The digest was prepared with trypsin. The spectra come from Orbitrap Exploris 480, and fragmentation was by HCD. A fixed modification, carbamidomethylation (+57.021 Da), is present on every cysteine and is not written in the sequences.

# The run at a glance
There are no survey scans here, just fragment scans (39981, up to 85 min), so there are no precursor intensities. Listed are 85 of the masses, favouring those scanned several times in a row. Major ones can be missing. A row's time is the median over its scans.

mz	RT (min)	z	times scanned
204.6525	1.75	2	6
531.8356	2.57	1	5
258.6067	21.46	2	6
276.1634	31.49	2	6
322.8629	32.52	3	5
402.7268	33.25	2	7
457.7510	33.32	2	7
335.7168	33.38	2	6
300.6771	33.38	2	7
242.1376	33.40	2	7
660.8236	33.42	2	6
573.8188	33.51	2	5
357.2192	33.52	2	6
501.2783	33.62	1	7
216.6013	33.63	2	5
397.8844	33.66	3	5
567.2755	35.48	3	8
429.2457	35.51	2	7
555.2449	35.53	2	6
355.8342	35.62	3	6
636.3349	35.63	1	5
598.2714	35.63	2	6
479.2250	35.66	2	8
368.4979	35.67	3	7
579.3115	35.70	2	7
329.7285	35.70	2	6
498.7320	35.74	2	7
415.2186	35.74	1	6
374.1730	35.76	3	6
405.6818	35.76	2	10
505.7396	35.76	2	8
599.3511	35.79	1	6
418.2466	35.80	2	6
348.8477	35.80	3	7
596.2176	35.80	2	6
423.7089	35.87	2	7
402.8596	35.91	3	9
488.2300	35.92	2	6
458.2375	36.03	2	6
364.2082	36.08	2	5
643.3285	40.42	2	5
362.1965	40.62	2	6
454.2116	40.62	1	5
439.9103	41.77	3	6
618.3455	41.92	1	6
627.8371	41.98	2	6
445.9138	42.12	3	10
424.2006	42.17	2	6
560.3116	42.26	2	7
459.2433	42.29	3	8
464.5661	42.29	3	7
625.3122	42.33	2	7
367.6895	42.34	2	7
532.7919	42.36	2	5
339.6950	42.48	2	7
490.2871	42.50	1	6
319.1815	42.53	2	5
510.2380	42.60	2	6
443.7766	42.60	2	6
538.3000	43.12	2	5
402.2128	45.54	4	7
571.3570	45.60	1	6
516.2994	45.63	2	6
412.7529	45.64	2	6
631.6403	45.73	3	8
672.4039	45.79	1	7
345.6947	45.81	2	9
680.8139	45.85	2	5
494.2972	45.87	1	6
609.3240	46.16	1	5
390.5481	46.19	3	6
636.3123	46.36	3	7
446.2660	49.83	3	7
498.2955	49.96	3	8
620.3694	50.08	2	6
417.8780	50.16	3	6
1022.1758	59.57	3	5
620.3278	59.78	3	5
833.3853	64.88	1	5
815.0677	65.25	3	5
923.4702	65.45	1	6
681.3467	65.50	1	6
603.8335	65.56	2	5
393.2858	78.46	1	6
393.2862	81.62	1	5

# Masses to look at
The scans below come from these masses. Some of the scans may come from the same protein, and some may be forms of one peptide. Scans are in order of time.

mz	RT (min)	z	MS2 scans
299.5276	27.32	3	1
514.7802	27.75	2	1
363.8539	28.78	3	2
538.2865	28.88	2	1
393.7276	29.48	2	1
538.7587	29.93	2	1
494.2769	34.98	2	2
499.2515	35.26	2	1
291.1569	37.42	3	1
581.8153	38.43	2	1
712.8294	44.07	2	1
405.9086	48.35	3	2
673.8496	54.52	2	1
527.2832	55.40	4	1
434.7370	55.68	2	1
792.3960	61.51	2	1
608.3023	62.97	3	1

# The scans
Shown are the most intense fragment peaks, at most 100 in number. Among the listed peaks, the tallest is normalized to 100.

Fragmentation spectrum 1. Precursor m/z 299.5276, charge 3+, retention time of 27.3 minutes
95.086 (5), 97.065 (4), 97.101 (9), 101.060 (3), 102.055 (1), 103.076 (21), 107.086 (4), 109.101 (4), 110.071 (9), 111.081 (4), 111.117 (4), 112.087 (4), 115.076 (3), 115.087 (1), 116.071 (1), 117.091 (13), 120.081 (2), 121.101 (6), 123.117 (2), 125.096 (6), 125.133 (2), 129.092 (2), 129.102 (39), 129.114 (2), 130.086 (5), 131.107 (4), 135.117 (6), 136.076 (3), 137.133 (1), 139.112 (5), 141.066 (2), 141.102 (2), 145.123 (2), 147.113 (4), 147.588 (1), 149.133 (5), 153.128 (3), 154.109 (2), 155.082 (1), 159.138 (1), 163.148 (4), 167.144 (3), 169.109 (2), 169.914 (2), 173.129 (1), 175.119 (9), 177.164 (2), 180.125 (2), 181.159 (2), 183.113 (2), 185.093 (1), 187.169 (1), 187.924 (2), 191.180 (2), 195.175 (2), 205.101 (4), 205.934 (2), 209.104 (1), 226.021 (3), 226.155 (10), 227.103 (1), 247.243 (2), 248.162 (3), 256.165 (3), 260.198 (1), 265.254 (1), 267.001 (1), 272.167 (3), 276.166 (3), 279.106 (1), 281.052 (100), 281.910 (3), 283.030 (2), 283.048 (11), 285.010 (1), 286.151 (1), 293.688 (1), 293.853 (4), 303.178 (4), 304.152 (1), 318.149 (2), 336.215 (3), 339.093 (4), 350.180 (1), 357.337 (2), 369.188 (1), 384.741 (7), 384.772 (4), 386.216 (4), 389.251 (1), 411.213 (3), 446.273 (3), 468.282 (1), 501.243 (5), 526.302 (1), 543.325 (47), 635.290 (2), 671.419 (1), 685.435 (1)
Top candidate: KPKPGLTR
Match confidence: 99%
Marked peaks: 112.087 = R-NH3 immonium; 129.114 = R immonium; 175.119 = y1; 226.155 = b2; 272.167 = y5++; 276.166 = y2; 293.853 = p-NH3+++; 336.215 = y6++; 384.741 = y7++; 389.251 = y3; 446.273 = y4; 526.302 = y5-NH3; 543.325 = y5; 671.419 = y6

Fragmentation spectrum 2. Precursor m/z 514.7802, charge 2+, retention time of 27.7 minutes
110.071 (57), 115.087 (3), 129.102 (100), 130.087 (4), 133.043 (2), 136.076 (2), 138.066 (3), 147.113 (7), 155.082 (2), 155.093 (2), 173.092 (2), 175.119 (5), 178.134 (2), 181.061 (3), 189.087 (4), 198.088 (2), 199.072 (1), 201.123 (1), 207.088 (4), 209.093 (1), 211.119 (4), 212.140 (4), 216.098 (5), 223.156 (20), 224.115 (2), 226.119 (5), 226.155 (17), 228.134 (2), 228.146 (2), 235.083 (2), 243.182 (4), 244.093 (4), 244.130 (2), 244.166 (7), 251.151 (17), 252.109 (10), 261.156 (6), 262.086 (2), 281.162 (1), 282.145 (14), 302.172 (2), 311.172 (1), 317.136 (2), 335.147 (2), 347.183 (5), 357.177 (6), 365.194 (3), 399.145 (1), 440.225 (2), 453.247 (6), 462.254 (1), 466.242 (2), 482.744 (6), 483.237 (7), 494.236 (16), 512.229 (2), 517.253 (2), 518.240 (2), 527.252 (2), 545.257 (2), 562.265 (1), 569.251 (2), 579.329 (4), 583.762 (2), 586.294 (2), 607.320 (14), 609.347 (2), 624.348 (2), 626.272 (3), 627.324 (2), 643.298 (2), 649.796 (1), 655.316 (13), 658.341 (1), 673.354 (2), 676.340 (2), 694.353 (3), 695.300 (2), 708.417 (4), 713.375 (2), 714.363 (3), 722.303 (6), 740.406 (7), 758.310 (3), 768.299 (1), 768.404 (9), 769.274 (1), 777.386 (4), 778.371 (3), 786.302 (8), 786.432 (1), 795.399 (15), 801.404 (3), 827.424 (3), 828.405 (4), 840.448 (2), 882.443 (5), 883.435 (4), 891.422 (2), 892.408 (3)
Top candidate: ARPDSQINK
Match confidence: 90%
Marked peaks: 129.102 = y1-H2O; 130.087 = y1-NH3; 147.113 = y1; 211.119 = b2-NH3; 228.146 = b2; 244.130 = y2-NH3; 261.156 = y2; 440.225 = b4; 527.252 = b5; 627.324 = a6; 655.316 = b6; 740.406 = a7; 768.404 = b7; 801.404 = y7; 882.443 = b8
Likely co-fragmented peptide: HNM[Oxidation]LGGCPK (2+, m/z 515.23): 244.166 = y2; 252.109 = b2; 399.145 = b3; 512.229 = b4; 518.240 = y5; 569.251 = b5; 626.272 = b6; 786.302 = b7

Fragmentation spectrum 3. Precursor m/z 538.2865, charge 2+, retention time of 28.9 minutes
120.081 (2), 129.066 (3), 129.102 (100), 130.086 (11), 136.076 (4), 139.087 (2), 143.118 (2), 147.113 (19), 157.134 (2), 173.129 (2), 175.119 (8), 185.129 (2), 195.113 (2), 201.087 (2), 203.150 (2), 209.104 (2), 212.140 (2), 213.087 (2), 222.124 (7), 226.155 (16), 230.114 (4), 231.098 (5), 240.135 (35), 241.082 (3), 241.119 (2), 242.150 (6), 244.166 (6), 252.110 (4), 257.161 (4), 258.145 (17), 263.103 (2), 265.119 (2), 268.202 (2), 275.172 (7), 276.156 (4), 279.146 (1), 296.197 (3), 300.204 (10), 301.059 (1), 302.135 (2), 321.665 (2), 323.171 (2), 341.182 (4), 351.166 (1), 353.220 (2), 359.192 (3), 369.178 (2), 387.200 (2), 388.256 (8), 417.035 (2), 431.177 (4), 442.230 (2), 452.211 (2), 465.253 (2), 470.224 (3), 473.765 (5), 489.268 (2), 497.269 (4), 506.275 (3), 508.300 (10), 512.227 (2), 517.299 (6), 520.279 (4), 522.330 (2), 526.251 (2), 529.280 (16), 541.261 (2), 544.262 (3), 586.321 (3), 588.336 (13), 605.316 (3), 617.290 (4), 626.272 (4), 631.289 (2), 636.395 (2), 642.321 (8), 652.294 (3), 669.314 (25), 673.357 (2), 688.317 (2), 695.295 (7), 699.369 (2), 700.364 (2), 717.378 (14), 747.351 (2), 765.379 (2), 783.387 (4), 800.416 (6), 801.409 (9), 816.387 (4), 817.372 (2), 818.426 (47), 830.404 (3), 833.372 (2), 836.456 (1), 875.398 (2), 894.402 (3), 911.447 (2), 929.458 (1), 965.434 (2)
Top candidate: EKTEAELQK
Match confidence: 99%
Marked peaks: 129.102 = y1-H2O; 130.086 = y1-NH3; 147.113 = y1; 201.087 = internal EA; 213.087 = internal TE-H2O; 231.098 = internal TE; 240.135 = b2-H2O; 241.119 = b2-NH3; 242.150 = internal LQ; 257.161 = y2-H2O; 258.145 = b2; 275.172 = y2; 302.135 = internal TEA; 341.182 = b3-H2O; 359.192 = b3; 388.256 = y3; 431.177 = internal TEAE; 442.230 = internal AELQ; 465.253 = y8-NH3++; 470.224 = b4-H2O; 473.765 = y8++; 517.299 = y4; 529.280 = p-H2O++; 541.261 = b5-H2O; 588.336 = y5; 688.317 = b6; 699.369 = y6-H2O; 717.378 = y6; 783.387 = b7-H2O; 800.416 = y7-H2O; 818.426 = y7; 911.447 = b8-H2O; 929.458 = b8

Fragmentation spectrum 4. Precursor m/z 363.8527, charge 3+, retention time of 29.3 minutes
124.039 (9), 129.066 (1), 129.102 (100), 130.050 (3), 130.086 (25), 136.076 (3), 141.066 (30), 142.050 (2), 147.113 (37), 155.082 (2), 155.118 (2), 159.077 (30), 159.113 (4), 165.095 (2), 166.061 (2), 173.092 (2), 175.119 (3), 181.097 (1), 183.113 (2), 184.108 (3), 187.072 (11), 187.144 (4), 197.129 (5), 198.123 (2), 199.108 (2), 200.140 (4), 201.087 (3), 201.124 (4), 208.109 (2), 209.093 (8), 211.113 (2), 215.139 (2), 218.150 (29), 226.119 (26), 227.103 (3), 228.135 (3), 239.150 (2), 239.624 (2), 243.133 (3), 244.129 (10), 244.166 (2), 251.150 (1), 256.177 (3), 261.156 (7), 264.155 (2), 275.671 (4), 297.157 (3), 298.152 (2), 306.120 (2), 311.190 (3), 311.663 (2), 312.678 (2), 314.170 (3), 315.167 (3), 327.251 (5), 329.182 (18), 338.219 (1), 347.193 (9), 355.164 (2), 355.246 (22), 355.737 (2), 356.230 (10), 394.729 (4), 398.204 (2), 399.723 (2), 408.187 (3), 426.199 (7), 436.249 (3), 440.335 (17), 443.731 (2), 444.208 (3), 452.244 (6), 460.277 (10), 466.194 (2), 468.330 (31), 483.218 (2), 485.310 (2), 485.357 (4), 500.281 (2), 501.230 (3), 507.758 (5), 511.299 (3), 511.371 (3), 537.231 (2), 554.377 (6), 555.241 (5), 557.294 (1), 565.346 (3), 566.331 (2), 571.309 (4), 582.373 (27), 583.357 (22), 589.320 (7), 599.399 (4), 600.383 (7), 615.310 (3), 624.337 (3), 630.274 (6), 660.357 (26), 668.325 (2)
Top candidate: GEDKAEIEAK
Match confidence: 99%
Marked peaks: 129.102 = y1-H2O; 130.086 = y1-NH3; 147.113 = y1; 159.077 = a2; 165.095 = y3-H2O++; 187.072 = b2; 200.140 = y2-H2O; 201.124 = y2-NH3; 218.150 = y2; 314.170 = internal AEI; 315.167 = internal DKA; 329.182 = y3-H2O; 347.193 = y3; 394.729 = y7++; 443.731 = y8-NH3++; 444.208 = internal EDKA; 452.244 = y8++; 460.277 = y4; 483.218 = b5-H2O; 501.230 = b5; 507.758 = y9-H2O++; 571.309 = y5-H2O; 589.320 = y5; 630.274 = b6; 660.357 = y6

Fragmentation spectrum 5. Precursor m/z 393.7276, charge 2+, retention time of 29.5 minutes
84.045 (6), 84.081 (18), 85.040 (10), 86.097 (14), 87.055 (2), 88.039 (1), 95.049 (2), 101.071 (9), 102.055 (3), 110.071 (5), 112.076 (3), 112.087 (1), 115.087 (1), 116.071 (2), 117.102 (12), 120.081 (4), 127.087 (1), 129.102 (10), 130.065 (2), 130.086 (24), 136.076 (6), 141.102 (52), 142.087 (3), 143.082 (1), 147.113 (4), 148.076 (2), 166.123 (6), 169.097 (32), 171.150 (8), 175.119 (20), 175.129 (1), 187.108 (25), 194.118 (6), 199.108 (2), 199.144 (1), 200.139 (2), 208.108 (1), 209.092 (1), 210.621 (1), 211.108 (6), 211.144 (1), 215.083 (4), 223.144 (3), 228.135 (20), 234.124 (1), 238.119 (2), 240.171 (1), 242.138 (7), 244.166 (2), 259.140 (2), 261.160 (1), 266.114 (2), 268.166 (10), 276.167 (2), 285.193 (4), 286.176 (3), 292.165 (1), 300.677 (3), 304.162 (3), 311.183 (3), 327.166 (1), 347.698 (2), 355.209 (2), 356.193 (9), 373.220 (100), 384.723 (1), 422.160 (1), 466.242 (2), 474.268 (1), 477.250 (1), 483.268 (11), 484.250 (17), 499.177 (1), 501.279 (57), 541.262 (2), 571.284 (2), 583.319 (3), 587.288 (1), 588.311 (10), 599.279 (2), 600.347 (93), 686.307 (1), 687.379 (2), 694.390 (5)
Top candidate: VVNTPTR
Match confidence: 99%
Marked peaks: 87.055 = N immonium; 112.087 = R-NH3 immonium; 171.150 = a2; 175.119 = y1; 199.144 = b2; 259.140 = y2-NH3; 276.167 = y2; 285.193 = a3; 355.209 = y3-H2O; 356.193 = y3-NH3; 373.220 = y3; 384.723 = p-H2O++; 474.268 = y4; 571.284 = y5-NH3; 588.311 = y5; 687.379 = y6

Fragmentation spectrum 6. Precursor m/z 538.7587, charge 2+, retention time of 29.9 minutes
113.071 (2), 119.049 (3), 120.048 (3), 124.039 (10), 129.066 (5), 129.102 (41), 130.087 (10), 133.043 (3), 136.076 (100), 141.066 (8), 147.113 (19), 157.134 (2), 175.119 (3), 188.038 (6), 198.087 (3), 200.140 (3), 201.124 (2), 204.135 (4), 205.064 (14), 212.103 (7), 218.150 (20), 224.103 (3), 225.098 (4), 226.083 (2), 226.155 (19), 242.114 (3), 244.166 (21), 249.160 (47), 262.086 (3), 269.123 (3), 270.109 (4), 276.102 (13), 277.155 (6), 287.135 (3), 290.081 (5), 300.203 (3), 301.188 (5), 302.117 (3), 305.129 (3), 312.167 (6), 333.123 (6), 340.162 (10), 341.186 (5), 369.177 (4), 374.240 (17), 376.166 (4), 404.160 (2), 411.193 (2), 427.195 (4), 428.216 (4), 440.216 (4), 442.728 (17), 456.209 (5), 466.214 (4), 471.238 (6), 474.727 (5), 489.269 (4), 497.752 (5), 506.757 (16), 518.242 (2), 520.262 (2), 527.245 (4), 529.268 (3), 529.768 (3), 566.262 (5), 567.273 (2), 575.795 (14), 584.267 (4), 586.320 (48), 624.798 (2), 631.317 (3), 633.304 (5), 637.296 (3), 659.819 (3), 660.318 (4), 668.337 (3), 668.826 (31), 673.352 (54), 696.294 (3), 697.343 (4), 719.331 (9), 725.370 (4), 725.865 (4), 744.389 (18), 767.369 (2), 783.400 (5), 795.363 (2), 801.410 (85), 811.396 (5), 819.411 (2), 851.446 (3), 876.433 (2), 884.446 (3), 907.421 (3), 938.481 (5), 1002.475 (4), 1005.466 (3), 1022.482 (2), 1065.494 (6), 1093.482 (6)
Top candidate: AGM[Oxidation]GASPDGVAK
Match confidence: 90%
Marked peaks: 129.066 = b2; 129.102 = y1-H2O; 130.087 = y1-NH3; 147.113 = y1; 200.140 = y2-H2O; 201.124 = y2-NH3; 212.103 = b3-CH4SO; 218.150 = y2; 262.086 = internal GM[Oxidation]G; 269.123 = b4-CH4SO; 270.109 = internal PDG; 276.102 = b3; 305.129 = a4; 333.123 = b4; 340.162 = b5-CH4SO; 369.177 = internal PDGV; 374.240 = y4; 376.166 = a5; 404.160 = b5; 427.195 = b6-CH4SO; 440.216 = internal PDGVA; 442.728 = y10-CH4SO++; 466.214 = y10-NH3++; 474.727 = y10++; 489.269 = y5; 506.757 = p-CH4SO++; 586.320 = y6; 673.352 = y7; 696.294 = b9-CH4SO; 744.389 = y8; 783.400 = y9-H2O; 795.363 = b10-CH4SO; 801.410 = y9; 884.446 = y10-CH4SO; 1005.466 = y11

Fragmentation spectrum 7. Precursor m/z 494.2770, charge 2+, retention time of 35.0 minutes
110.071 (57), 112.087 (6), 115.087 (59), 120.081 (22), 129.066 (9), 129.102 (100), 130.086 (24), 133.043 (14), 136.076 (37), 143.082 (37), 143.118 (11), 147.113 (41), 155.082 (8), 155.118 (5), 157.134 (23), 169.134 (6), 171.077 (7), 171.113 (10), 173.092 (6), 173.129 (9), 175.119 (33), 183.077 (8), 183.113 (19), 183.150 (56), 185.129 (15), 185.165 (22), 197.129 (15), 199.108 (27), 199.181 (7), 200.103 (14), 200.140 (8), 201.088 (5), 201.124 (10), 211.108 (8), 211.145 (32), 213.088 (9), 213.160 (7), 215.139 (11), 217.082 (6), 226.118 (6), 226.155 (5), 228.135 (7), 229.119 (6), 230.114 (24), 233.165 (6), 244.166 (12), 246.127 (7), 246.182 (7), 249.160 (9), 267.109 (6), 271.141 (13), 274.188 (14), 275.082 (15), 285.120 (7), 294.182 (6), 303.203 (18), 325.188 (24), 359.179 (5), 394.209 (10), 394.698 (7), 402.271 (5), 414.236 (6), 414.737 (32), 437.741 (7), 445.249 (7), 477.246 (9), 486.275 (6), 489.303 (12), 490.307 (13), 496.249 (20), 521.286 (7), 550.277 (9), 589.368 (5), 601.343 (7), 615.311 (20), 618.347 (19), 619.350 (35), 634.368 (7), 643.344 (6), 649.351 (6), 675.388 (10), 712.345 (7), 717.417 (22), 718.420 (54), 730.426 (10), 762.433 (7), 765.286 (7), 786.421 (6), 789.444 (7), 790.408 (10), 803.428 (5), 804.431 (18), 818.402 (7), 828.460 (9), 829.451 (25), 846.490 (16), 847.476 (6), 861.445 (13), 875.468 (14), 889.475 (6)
Top candidate: AAQVESVGVK
Match confidence: 99%
Marked peaks: 115.087 = a2; 129.102 = y1-H2O; 130.086 = y1-NH3; 143.082 = b2; 147.113 = y1; 246.182 = y2; 271.141 = b3; 303.203 = y3; 402.271 = y4; 414.236 = y8-H2O++; 489.303 = y5; 618.347 = y6; 717.417 = y7

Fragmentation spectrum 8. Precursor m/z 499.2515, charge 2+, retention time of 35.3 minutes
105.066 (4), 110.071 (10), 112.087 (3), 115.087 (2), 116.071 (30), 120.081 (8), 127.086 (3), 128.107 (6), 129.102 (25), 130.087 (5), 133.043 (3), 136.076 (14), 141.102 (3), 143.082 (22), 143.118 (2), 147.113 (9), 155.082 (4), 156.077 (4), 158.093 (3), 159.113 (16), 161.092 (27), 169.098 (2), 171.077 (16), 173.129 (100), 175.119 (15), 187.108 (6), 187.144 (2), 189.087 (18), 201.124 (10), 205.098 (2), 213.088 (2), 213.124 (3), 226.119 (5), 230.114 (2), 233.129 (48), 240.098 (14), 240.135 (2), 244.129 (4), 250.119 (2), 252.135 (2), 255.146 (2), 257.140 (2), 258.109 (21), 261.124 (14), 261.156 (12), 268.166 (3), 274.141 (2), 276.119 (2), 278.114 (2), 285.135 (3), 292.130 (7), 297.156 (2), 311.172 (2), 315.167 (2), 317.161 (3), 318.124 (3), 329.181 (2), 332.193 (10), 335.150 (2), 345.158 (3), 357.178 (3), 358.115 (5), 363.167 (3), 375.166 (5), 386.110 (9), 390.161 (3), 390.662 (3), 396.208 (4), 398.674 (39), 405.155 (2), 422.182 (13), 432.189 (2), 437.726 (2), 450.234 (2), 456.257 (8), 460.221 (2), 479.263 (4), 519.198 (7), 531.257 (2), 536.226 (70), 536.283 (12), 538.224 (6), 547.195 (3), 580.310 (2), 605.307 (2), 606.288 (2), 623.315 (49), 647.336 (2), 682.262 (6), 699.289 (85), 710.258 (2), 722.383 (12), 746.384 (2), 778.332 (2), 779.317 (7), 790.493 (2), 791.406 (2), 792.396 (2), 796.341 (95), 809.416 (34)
Top candidate: STSVSGFANK
Match confidence: 99%
Marked peaks: 120.081 = F immonium; 129.102 = y1-H2O; 130.087 = y1-NH3; 147.113 = y1; 161.092 = a2; 171.077 = b2-H2O; 189.087 = b2; 244.129 = y2-NH3; 258.109 = b3-H2O; 261.156 = y2; 274.141 = internal SVS; 276.119 = b3; 292.130 = internal SGF; 315.167 = y3-NH3; 332.193 = y3; 357.178 = b4-H2O; 363.167 = internal SGFA; 396.208 = y8-H2O++; 479.263 = y4; 536.283 = y5; 605.307 = y6-H2O; 606.288 = y6-NH3; 623.315 = y6; 722.383 = y7; 791.406 = y8-H2O; 792.396 = y8-NH3; 809.416 = y8

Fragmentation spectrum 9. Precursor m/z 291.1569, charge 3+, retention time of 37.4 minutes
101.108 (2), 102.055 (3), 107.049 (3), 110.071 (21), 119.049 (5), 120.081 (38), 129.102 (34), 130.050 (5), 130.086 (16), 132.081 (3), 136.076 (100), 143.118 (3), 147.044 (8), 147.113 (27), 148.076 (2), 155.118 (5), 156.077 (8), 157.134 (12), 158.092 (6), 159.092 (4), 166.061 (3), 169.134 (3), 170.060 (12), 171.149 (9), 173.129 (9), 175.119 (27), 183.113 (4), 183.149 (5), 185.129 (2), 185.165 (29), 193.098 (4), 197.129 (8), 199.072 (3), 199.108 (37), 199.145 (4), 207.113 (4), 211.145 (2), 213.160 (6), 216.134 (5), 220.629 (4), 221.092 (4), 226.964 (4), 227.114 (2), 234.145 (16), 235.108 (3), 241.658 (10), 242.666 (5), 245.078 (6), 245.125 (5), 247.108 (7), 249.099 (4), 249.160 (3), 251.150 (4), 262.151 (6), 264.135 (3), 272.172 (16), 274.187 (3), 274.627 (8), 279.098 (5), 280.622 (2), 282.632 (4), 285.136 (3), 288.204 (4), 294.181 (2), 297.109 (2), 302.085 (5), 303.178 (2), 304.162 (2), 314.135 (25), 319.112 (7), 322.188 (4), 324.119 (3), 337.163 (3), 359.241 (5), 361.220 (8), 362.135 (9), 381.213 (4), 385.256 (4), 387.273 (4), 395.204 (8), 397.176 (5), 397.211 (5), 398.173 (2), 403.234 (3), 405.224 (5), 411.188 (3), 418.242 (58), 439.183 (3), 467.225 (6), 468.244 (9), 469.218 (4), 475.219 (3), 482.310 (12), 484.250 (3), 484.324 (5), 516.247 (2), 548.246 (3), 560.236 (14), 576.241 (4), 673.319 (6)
Top candidate: VVEFYSK
Match confidence: 75%
Marked peaks: 101.108 = K immonium; 102.055 = E immonium; 120.081 = F immonium; 129.102 = y1-H2O; 130.086 = y1-NH3; 136.076 = Y immonium; 147.113 = y1; 171.149 = a2; 199.108 = y3++; 199.145 = b2; 216.134 = y2-H2O; 234.145 = y2; 337.163 = y5++; 397.211 = y3; 398.173 = internal FYS; 673.319 = y5

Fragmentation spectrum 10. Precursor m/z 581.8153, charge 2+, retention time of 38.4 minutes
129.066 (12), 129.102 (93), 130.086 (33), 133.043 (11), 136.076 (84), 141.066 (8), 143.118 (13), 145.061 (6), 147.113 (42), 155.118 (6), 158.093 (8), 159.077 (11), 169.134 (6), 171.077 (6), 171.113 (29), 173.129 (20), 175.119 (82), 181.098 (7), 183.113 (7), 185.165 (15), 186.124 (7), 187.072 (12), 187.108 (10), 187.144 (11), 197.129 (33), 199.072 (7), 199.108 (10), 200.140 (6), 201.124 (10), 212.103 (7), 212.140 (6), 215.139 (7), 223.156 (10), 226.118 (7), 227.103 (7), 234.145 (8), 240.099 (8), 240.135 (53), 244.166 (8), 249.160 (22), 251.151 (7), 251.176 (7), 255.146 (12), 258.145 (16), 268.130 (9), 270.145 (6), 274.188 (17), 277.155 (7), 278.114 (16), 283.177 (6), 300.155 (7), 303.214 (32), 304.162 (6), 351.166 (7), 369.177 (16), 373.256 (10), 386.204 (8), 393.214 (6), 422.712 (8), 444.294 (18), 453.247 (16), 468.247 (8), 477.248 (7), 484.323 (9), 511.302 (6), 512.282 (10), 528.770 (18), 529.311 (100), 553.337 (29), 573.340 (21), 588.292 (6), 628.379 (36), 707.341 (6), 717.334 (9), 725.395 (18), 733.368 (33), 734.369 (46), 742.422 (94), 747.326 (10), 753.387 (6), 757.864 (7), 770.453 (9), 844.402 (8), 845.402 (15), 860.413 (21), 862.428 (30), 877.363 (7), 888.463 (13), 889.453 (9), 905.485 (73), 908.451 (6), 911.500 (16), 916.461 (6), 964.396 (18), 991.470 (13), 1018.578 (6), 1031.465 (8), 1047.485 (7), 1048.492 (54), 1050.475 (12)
Top candidate: GSLYNVPEKR
Match confidence: 99%
Marked peaks: 136.076 = Y immonium; 145.061 = b2; 158.093 = y1-NH3; 175.119 = y1; 240.135 = b3-H2O; 258.145 = b3; 303.214 = y2; 453.247 = y7++; 511.302 = y4-H2O; 512.282 = y4-NH3; 529.311 = y4; 628.379 = y5; 725.395 = y6-NH3; 742.422 = y6; 860.413 = b8; 888.463 = y7-NH3; 905.485 = y7; 1018.578 = y8
Likely co-fragmented peptide: LGEQCEAVVR (2+, m/z 580.79): 171.113 = b2; 274.188 = y2; 300.155 = b3; 373.256 = y3; 444.294 = y4; 573.340 = y5; 733.368 = y6; 1047.485 = y9

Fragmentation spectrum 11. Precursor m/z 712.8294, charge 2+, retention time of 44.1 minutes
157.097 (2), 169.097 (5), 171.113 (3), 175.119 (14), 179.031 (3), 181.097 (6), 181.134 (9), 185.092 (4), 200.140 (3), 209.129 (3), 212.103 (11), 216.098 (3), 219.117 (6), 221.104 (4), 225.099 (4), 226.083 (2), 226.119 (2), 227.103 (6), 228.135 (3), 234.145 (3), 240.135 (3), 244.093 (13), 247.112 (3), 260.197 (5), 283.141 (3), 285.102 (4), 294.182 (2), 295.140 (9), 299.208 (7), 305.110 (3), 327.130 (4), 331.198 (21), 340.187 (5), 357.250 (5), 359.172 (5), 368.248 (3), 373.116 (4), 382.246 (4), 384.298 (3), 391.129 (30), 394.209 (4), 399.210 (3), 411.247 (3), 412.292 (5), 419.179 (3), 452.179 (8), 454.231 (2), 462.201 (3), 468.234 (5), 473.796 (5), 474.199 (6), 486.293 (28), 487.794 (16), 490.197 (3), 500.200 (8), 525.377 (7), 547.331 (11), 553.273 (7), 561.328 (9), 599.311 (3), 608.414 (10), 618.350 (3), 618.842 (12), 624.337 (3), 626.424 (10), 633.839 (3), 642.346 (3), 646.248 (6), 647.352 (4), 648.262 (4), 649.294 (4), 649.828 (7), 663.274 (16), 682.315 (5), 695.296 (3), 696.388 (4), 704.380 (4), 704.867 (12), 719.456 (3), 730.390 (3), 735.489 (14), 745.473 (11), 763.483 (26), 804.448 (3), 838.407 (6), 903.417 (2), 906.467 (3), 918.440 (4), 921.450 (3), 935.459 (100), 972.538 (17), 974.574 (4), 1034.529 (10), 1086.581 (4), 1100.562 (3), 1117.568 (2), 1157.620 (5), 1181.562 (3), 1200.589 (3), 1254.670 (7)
Top candidate: NEM[Oxidation]VPGVEGGYTR
Match confidence: 99%
Marked peaks: 175.119 = y1; 216.098 = a2; 226.083 = b2-H2O; 244.093 = b2; 327.130 = b3-CH4SO; 373.116 = b3-H2O; 391.129 = b3; 462.201 = a4; 468.234 = y9++; 490.197 = b4; 553.273 = y5; 682.315 = y6; 838.407 = y8; 918.440 = y9-NH3; 935.459 = y9; 1034.529 = y10; 1117.568 = y11-CH4SO; 1181.562 = y11

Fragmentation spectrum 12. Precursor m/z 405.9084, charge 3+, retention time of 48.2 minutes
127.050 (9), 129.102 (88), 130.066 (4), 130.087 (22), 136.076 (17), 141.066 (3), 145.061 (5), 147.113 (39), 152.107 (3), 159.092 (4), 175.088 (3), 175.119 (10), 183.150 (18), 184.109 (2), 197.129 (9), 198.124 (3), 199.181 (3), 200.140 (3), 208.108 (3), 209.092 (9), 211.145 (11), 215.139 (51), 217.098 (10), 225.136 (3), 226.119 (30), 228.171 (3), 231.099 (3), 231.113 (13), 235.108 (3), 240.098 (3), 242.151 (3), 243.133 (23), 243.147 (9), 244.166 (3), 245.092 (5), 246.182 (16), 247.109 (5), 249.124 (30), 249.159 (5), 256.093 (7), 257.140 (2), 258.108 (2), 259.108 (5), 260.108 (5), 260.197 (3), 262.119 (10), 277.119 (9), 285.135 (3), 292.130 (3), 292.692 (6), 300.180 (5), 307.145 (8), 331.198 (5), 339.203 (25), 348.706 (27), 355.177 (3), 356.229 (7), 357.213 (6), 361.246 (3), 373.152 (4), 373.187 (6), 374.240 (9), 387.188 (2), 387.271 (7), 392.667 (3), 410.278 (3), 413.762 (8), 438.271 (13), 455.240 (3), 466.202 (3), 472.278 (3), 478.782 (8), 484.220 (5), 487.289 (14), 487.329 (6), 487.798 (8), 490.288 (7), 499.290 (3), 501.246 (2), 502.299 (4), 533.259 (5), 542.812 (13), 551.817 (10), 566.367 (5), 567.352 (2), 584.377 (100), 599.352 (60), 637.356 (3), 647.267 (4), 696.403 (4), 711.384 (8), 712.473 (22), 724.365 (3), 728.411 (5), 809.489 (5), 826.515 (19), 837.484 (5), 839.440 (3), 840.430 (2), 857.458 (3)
Top candidate: LEFNKPLQVK
Match confidence: 99%
Marked peaks: 129.102 = y1-H2O; 130.087 = y1-NH3; 147.113 = y1; 215.139 = a2; 228.171 = y2-H2O; 243.133 = b2; 244.166 = y4++; 246.182 = y2; 292.692 = y5++; 339.203 = internal PLQ; 356.229 = y3-H2O; 357.213 = y3-NH3; 374.240 = y3; 413.762 = y7++; 438.271 = internal PLQV; 478.782 = y8-NH3++; 487.329 = y4; 542.812 = y9-H2O++; 551.817 = y9++; 567.352 = y5-NH3; 584.377 = y5; 711.384 = b6-H2O; 712.473 = y6; 809.489 = y7-NH3; 826.515 = y7

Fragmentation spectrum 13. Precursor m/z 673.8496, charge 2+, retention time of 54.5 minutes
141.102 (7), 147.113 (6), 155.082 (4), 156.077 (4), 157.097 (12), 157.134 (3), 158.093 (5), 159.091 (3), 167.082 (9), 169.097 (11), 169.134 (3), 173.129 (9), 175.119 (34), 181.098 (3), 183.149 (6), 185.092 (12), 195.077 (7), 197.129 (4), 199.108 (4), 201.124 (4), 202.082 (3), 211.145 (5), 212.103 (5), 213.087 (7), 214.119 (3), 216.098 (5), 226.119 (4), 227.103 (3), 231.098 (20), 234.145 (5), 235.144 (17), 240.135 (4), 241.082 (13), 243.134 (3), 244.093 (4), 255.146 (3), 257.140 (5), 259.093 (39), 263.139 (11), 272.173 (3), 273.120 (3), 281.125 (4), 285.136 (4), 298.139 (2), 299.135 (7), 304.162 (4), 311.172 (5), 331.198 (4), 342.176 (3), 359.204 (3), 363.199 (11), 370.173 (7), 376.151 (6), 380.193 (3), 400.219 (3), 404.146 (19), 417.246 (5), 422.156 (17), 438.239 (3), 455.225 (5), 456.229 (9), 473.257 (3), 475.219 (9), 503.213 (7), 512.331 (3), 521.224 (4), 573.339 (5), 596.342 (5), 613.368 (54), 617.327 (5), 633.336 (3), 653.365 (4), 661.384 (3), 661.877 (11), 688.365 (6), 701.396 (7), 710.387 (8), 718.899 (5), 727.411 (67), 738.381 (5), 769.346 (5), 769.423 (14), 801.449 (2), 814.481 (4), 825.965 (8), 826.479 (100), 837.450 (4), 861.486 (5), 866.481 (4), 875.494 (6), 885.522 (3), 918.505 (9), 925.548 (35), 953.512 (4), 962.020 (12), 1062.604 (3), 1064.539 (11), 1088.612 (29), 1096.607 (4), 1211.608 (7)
Top candidate: EEYVVNPVLER
Match confidence: 99%
Marked peaks: 158.093 = y1-NH3; 169.134 = internal PV-CO; 175.119 = y1; 197.129 = internal PV; 212.103 = internal NP; 214.119 = internal VN; 231.098 = a2; 235.144 = internal YV-CO; 241.082 = b2-H2O; 243.134 = internal LE; 259.093 = b2; 263.139 = internal YV; 304.162 = y2; 311.172 = internal VNP; 400.219 = y3-NH3; 404.146 = b3-H2O; 417.246 = y3; 422.156 = b3; 503.213 = b4-H2O; 521.224 = b4; 596.342 = y5-NH3; 613.368 = y5; 710.387 = y6-NH3; 727.411 = y6; 826.479 = y7; 925.548 = y8; 1088.612 = y9

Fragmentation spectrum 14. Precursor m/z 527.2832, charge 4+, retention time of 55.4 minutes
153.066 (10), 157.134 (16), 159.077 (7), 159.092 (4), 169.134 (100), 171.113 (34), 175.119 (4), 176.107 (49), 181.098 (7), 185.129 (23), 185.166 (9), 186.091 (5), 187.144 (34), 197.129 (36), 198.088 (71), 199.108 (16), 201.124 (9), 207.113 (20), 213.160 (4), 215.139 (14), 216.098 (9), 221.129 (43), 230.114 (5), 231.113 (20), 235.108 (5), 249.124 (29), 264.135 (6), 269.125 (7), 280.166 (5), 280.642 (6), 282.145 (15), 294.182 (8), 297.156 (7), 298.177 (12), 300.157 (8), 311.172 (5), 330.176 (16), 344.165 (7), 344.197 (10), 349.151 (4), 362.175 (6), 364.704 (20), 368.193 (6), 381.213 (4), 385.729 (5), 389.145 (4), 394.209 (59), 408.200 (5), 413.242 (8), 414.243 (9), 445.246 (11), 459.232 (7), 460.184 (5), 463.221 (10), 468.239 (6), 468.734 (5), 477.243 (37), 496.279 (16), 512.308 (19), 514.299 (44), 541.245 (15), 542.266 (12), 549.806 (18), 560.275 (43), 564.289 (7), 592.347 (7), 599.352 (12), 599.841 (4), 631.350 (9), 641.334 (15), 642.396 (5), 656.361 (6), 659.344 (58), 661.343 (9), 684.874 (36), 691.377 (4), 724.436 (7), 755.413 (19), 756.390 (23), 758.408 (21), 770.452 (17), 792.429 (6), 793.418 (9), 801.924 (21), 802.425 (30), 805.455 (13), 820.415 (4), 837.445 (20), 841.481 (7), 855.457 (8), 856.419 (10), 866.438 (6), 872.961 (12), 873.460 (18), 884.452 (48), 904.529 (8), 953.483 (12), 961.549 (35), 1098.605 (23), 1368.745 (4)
Top candidate: FTIAASFGNVHGVYKPGNVK
Match confidence: 99%
Marked peaks: 221.129 = a2; 230.114 = internal AAS; 231.113 = b2-H2O; 249.124 = b2; 269.125 = internal PGN; 344.197 = b3-H2O; 368.193 = internal PGNV; 408.200 = internal GNVH; 514.299 = y5; 549.806 = y10++; 564.289 = b11-H2O++; 642.396 = y6; 656.361 = y12++; 684.874 = y13++; 758.408 = y14++; 793.418 = y15-NH3++; 801.924 = y15++; 802.425 = y15++ iso1; 805.455 = y7; 837.445 = y16++; 872.961 = y17++; 873.460 = y17++ iso1; 904.529 = y8; 961.549 = y9; 1098.605 = y10; 1368.745 = y13

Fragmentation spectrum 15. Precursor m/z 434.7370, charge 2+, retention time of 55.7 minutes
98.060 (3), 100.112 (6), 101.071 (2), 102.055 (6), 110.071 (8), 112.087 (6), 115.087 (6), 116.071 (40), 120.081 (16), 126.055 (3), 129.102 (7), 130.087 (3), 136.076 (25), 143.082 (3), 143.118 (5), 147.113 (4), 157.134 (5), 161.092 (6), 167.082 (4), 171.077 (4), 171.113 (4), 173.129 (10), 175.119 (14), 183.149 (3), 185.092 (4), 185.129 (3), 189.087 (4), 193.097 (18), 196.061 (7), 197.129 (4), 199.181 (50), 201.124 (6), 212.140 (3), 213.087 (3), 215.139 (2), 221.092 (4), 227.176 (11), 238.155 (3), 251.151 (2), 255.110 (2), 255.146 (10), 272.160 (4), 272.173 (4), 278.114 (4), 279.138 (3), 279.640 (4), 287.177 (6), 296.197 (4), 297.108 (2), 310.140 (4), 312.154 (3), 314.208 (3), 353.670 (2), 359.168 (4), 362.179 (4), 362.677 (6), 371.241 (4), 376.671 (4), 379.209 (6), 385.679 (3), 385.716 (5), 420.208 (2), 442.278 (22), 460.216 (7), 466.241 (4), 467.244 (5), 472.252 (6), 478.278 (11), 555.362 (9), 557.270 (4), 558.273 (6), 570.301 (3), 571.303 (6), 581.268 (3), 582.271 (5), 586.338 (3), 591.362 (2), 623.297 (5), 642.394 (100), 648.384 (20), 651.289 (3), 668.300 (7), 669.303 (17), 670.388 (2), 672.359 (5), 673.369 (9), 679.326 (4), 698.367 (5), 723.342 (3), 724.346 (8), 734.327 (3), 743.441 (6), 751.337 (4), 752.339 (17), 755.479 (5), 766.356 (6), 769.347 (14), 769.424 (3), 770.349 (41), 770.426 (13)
Top candidate: GYGLVFGR
Match confidence: 95%
Marked peaks: 112.087 = R-NH3 immonium; 120.081 = F immonium; 136.076 = Y immonium; 175.119 = y1; 193.097 = a2; 221.092 = b2; 278.114 = b3; 362.179 = y3-NH3; 379.209 = y3; 472.252 = b5-H2O; 478.278 = y4; 591.362 = y5; 648.384 = y6

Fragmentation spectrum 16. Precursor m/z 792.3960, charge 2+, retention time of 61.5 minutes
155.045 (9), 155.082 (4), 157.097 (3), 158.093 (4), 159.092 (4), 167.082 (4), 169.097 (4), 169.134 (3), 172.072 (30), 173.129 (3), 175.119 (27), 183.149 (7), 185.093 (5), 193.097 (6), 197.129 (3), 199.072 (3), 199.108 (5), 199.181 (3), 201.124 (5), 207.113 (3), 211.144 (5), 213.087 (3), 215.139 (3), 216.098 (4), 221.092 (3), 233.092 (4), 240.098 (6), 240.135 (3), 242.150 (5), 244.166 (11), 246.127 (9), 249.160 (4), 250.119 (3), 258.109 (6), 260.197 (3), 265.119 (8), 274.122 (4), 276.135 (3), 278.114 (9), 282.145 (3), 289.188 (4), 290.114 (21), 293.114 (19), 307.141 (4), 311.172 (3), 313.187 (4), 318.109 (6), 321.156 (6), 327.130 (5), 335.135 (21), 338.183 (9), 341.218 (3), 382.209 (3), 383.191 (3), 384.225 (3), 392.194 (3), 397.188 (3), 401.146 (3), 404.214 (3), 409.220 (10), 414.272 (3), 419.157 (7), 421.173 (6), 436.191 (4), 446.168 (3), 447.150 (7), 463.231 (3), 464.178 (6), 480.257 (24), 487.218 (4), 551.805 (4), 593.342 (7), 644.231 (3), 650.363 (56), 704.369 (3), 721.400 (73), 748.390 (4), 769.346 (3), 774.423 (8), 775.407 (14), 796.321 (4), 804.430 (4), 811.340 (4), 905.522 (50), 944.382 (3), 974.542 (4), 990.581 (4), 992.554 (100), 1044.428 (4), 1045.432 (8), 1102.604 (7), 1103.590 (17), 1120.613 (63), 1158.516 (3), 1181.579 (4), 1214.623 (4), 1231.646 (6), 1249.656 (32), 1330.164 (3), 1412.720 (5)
Top candidate: GNYEQSLAAGIAAYR
Match confidence: 99%
Marked peaks: 155.045 = b2-NH3; 158.093 = y1-NH3; 172.072 = b2; 173.129 = internal SL-CO; 175.119 = y1; 201.124 = internal SL; 216.098 = internal QS; 240.098 = internal EQ-H2O; 242.150 = internal AGI; 250.119 = internal NY-CO; 258.109 = internal EQ; 265.119 = internal YE-CO; 278.114 = internal NY; 293.114 = internal YE; 307.141 = a3; 313.187 = internal LAAG; 318.109 = b3-NH3; 321.156 = y2-NH3; 335.135 = b3; 338.183 = y2; 392.194 = y3-NH3; 409.220 = y3; 421.173 = internal YEQ; 446.168 = b4-H2O; 447.150 = b4-NH3; 463.231 = y4-NH3; 464.178 = b4; 480.257 = y4; 551.805 = y11-H2O++; 593.342 = y5; 650.363 = y6; 704.369 = y7-NH3; 721.400 = y7; 775.407 = y8-NH3; 905.522 = y9; 974.542 = y10-H2O; 992.554 = y10; 1102.604 = y11-H2O; 1103.590 = y11-NH3; 1120.613 = y11; 1231.646 = y12-H2O; 1249.656 = y12; 1412.720 = y13

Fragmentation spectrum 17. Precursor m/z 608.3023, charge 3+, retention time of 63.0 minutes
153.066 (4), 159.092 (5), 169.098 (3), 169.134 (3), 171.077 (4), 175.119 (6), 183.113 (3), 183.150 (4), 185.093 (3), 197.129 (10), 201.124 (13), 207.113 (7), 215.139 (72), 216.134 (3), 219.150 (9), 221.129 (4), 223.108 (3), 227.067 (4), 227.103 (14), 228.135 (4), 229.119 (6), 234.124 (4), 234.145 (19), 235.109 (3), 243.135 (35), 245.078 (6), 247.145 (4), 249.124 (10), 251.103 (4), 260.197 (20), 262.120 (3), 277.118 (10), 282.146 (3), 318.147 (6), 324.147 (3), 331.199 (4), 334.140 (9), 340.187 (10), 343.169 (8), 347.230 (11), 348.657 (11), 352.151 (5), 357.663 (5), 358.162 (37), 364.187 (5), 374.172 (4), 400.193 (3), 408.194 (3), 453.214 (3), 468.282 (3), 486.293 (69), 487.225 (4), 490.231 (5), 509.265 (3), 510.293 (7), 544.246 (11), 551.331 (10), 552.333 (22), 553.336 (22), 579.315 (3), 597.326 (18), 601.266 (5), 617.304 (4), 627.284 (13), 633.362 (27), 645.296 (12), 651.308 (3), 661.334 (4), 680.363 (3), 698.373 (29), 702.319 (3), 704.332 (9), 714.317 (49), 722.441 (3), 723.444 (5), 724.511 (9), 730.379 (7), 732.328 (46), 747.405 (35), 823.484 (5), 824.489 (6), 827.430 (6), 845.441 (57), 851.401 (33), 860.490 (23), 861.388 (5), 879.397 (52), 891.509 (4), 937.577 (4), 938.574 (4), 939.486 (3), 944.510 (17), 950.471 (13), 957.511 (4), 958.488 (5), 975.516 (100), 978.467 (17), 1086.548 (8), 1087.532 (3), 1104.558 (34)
Top candidate: RADGSGTSFVFTSYLSK
Match confidence: 99%
Marked peaks: 216.134 = y2-H2O; 234.145 = y2; 235.109 = b5-H2O++; 334.140 = internal TSY-H2O; 343.169 = b3; 347.230 = y3; 352.151 = internal TSY; 357.663 = b8-H2O++; 364.187 = internal SYL; 400.193 = b4; 487.225 = b5; 510.293 = y4; 544.246 = b6; 579.315 = y5-H2O; 597.326 = y5; 617.304 = a7; 627.284 = b7-H2O; 645.296 = b7; 680.363 = y6-H2O; 698.373 = y6; 704.332 = a8; 714.317 = b8-H2O; 732.328 = b8; 827.430 = y7-H2O; 845.441 = y7; 851.401 = a9; 861.388 = b9-H2O; 879.397 = b9; 944.510 = y8; 950.471 = a10; 978.467 = b10

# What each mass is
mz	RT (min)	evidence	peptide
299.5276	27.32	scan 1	KPKPGLTR
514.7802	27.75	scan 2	ARPDSQINK
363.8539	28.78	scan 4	GEDKAEIEAK
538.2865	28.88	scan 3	EKTEAELQK
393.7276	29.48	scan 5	VVNTPTR
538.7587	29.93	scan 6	AGM[Oxidation]GASPDGVAK
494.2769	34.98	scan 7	AAQVESVGVK
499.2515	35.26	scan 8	STSVSGFANK
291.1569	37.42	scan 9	VVEFYSK (uncertain)
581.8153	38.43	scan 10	GSLYNVPEKR
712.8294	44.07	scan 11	NEM[Oxidation]VPGVEGGYTR
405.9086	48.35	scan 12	LEFNKPLQVK
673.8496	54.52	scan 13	EEYVVNPVLER
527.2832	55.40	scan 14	FTIAASFGNVHGVYKPGNVK
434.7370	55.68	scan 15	GYGLVFGR
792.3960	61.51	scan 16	GNYEQSLAAGIAAYR
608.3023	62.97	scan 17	RADGSGTSFVFTSYLSK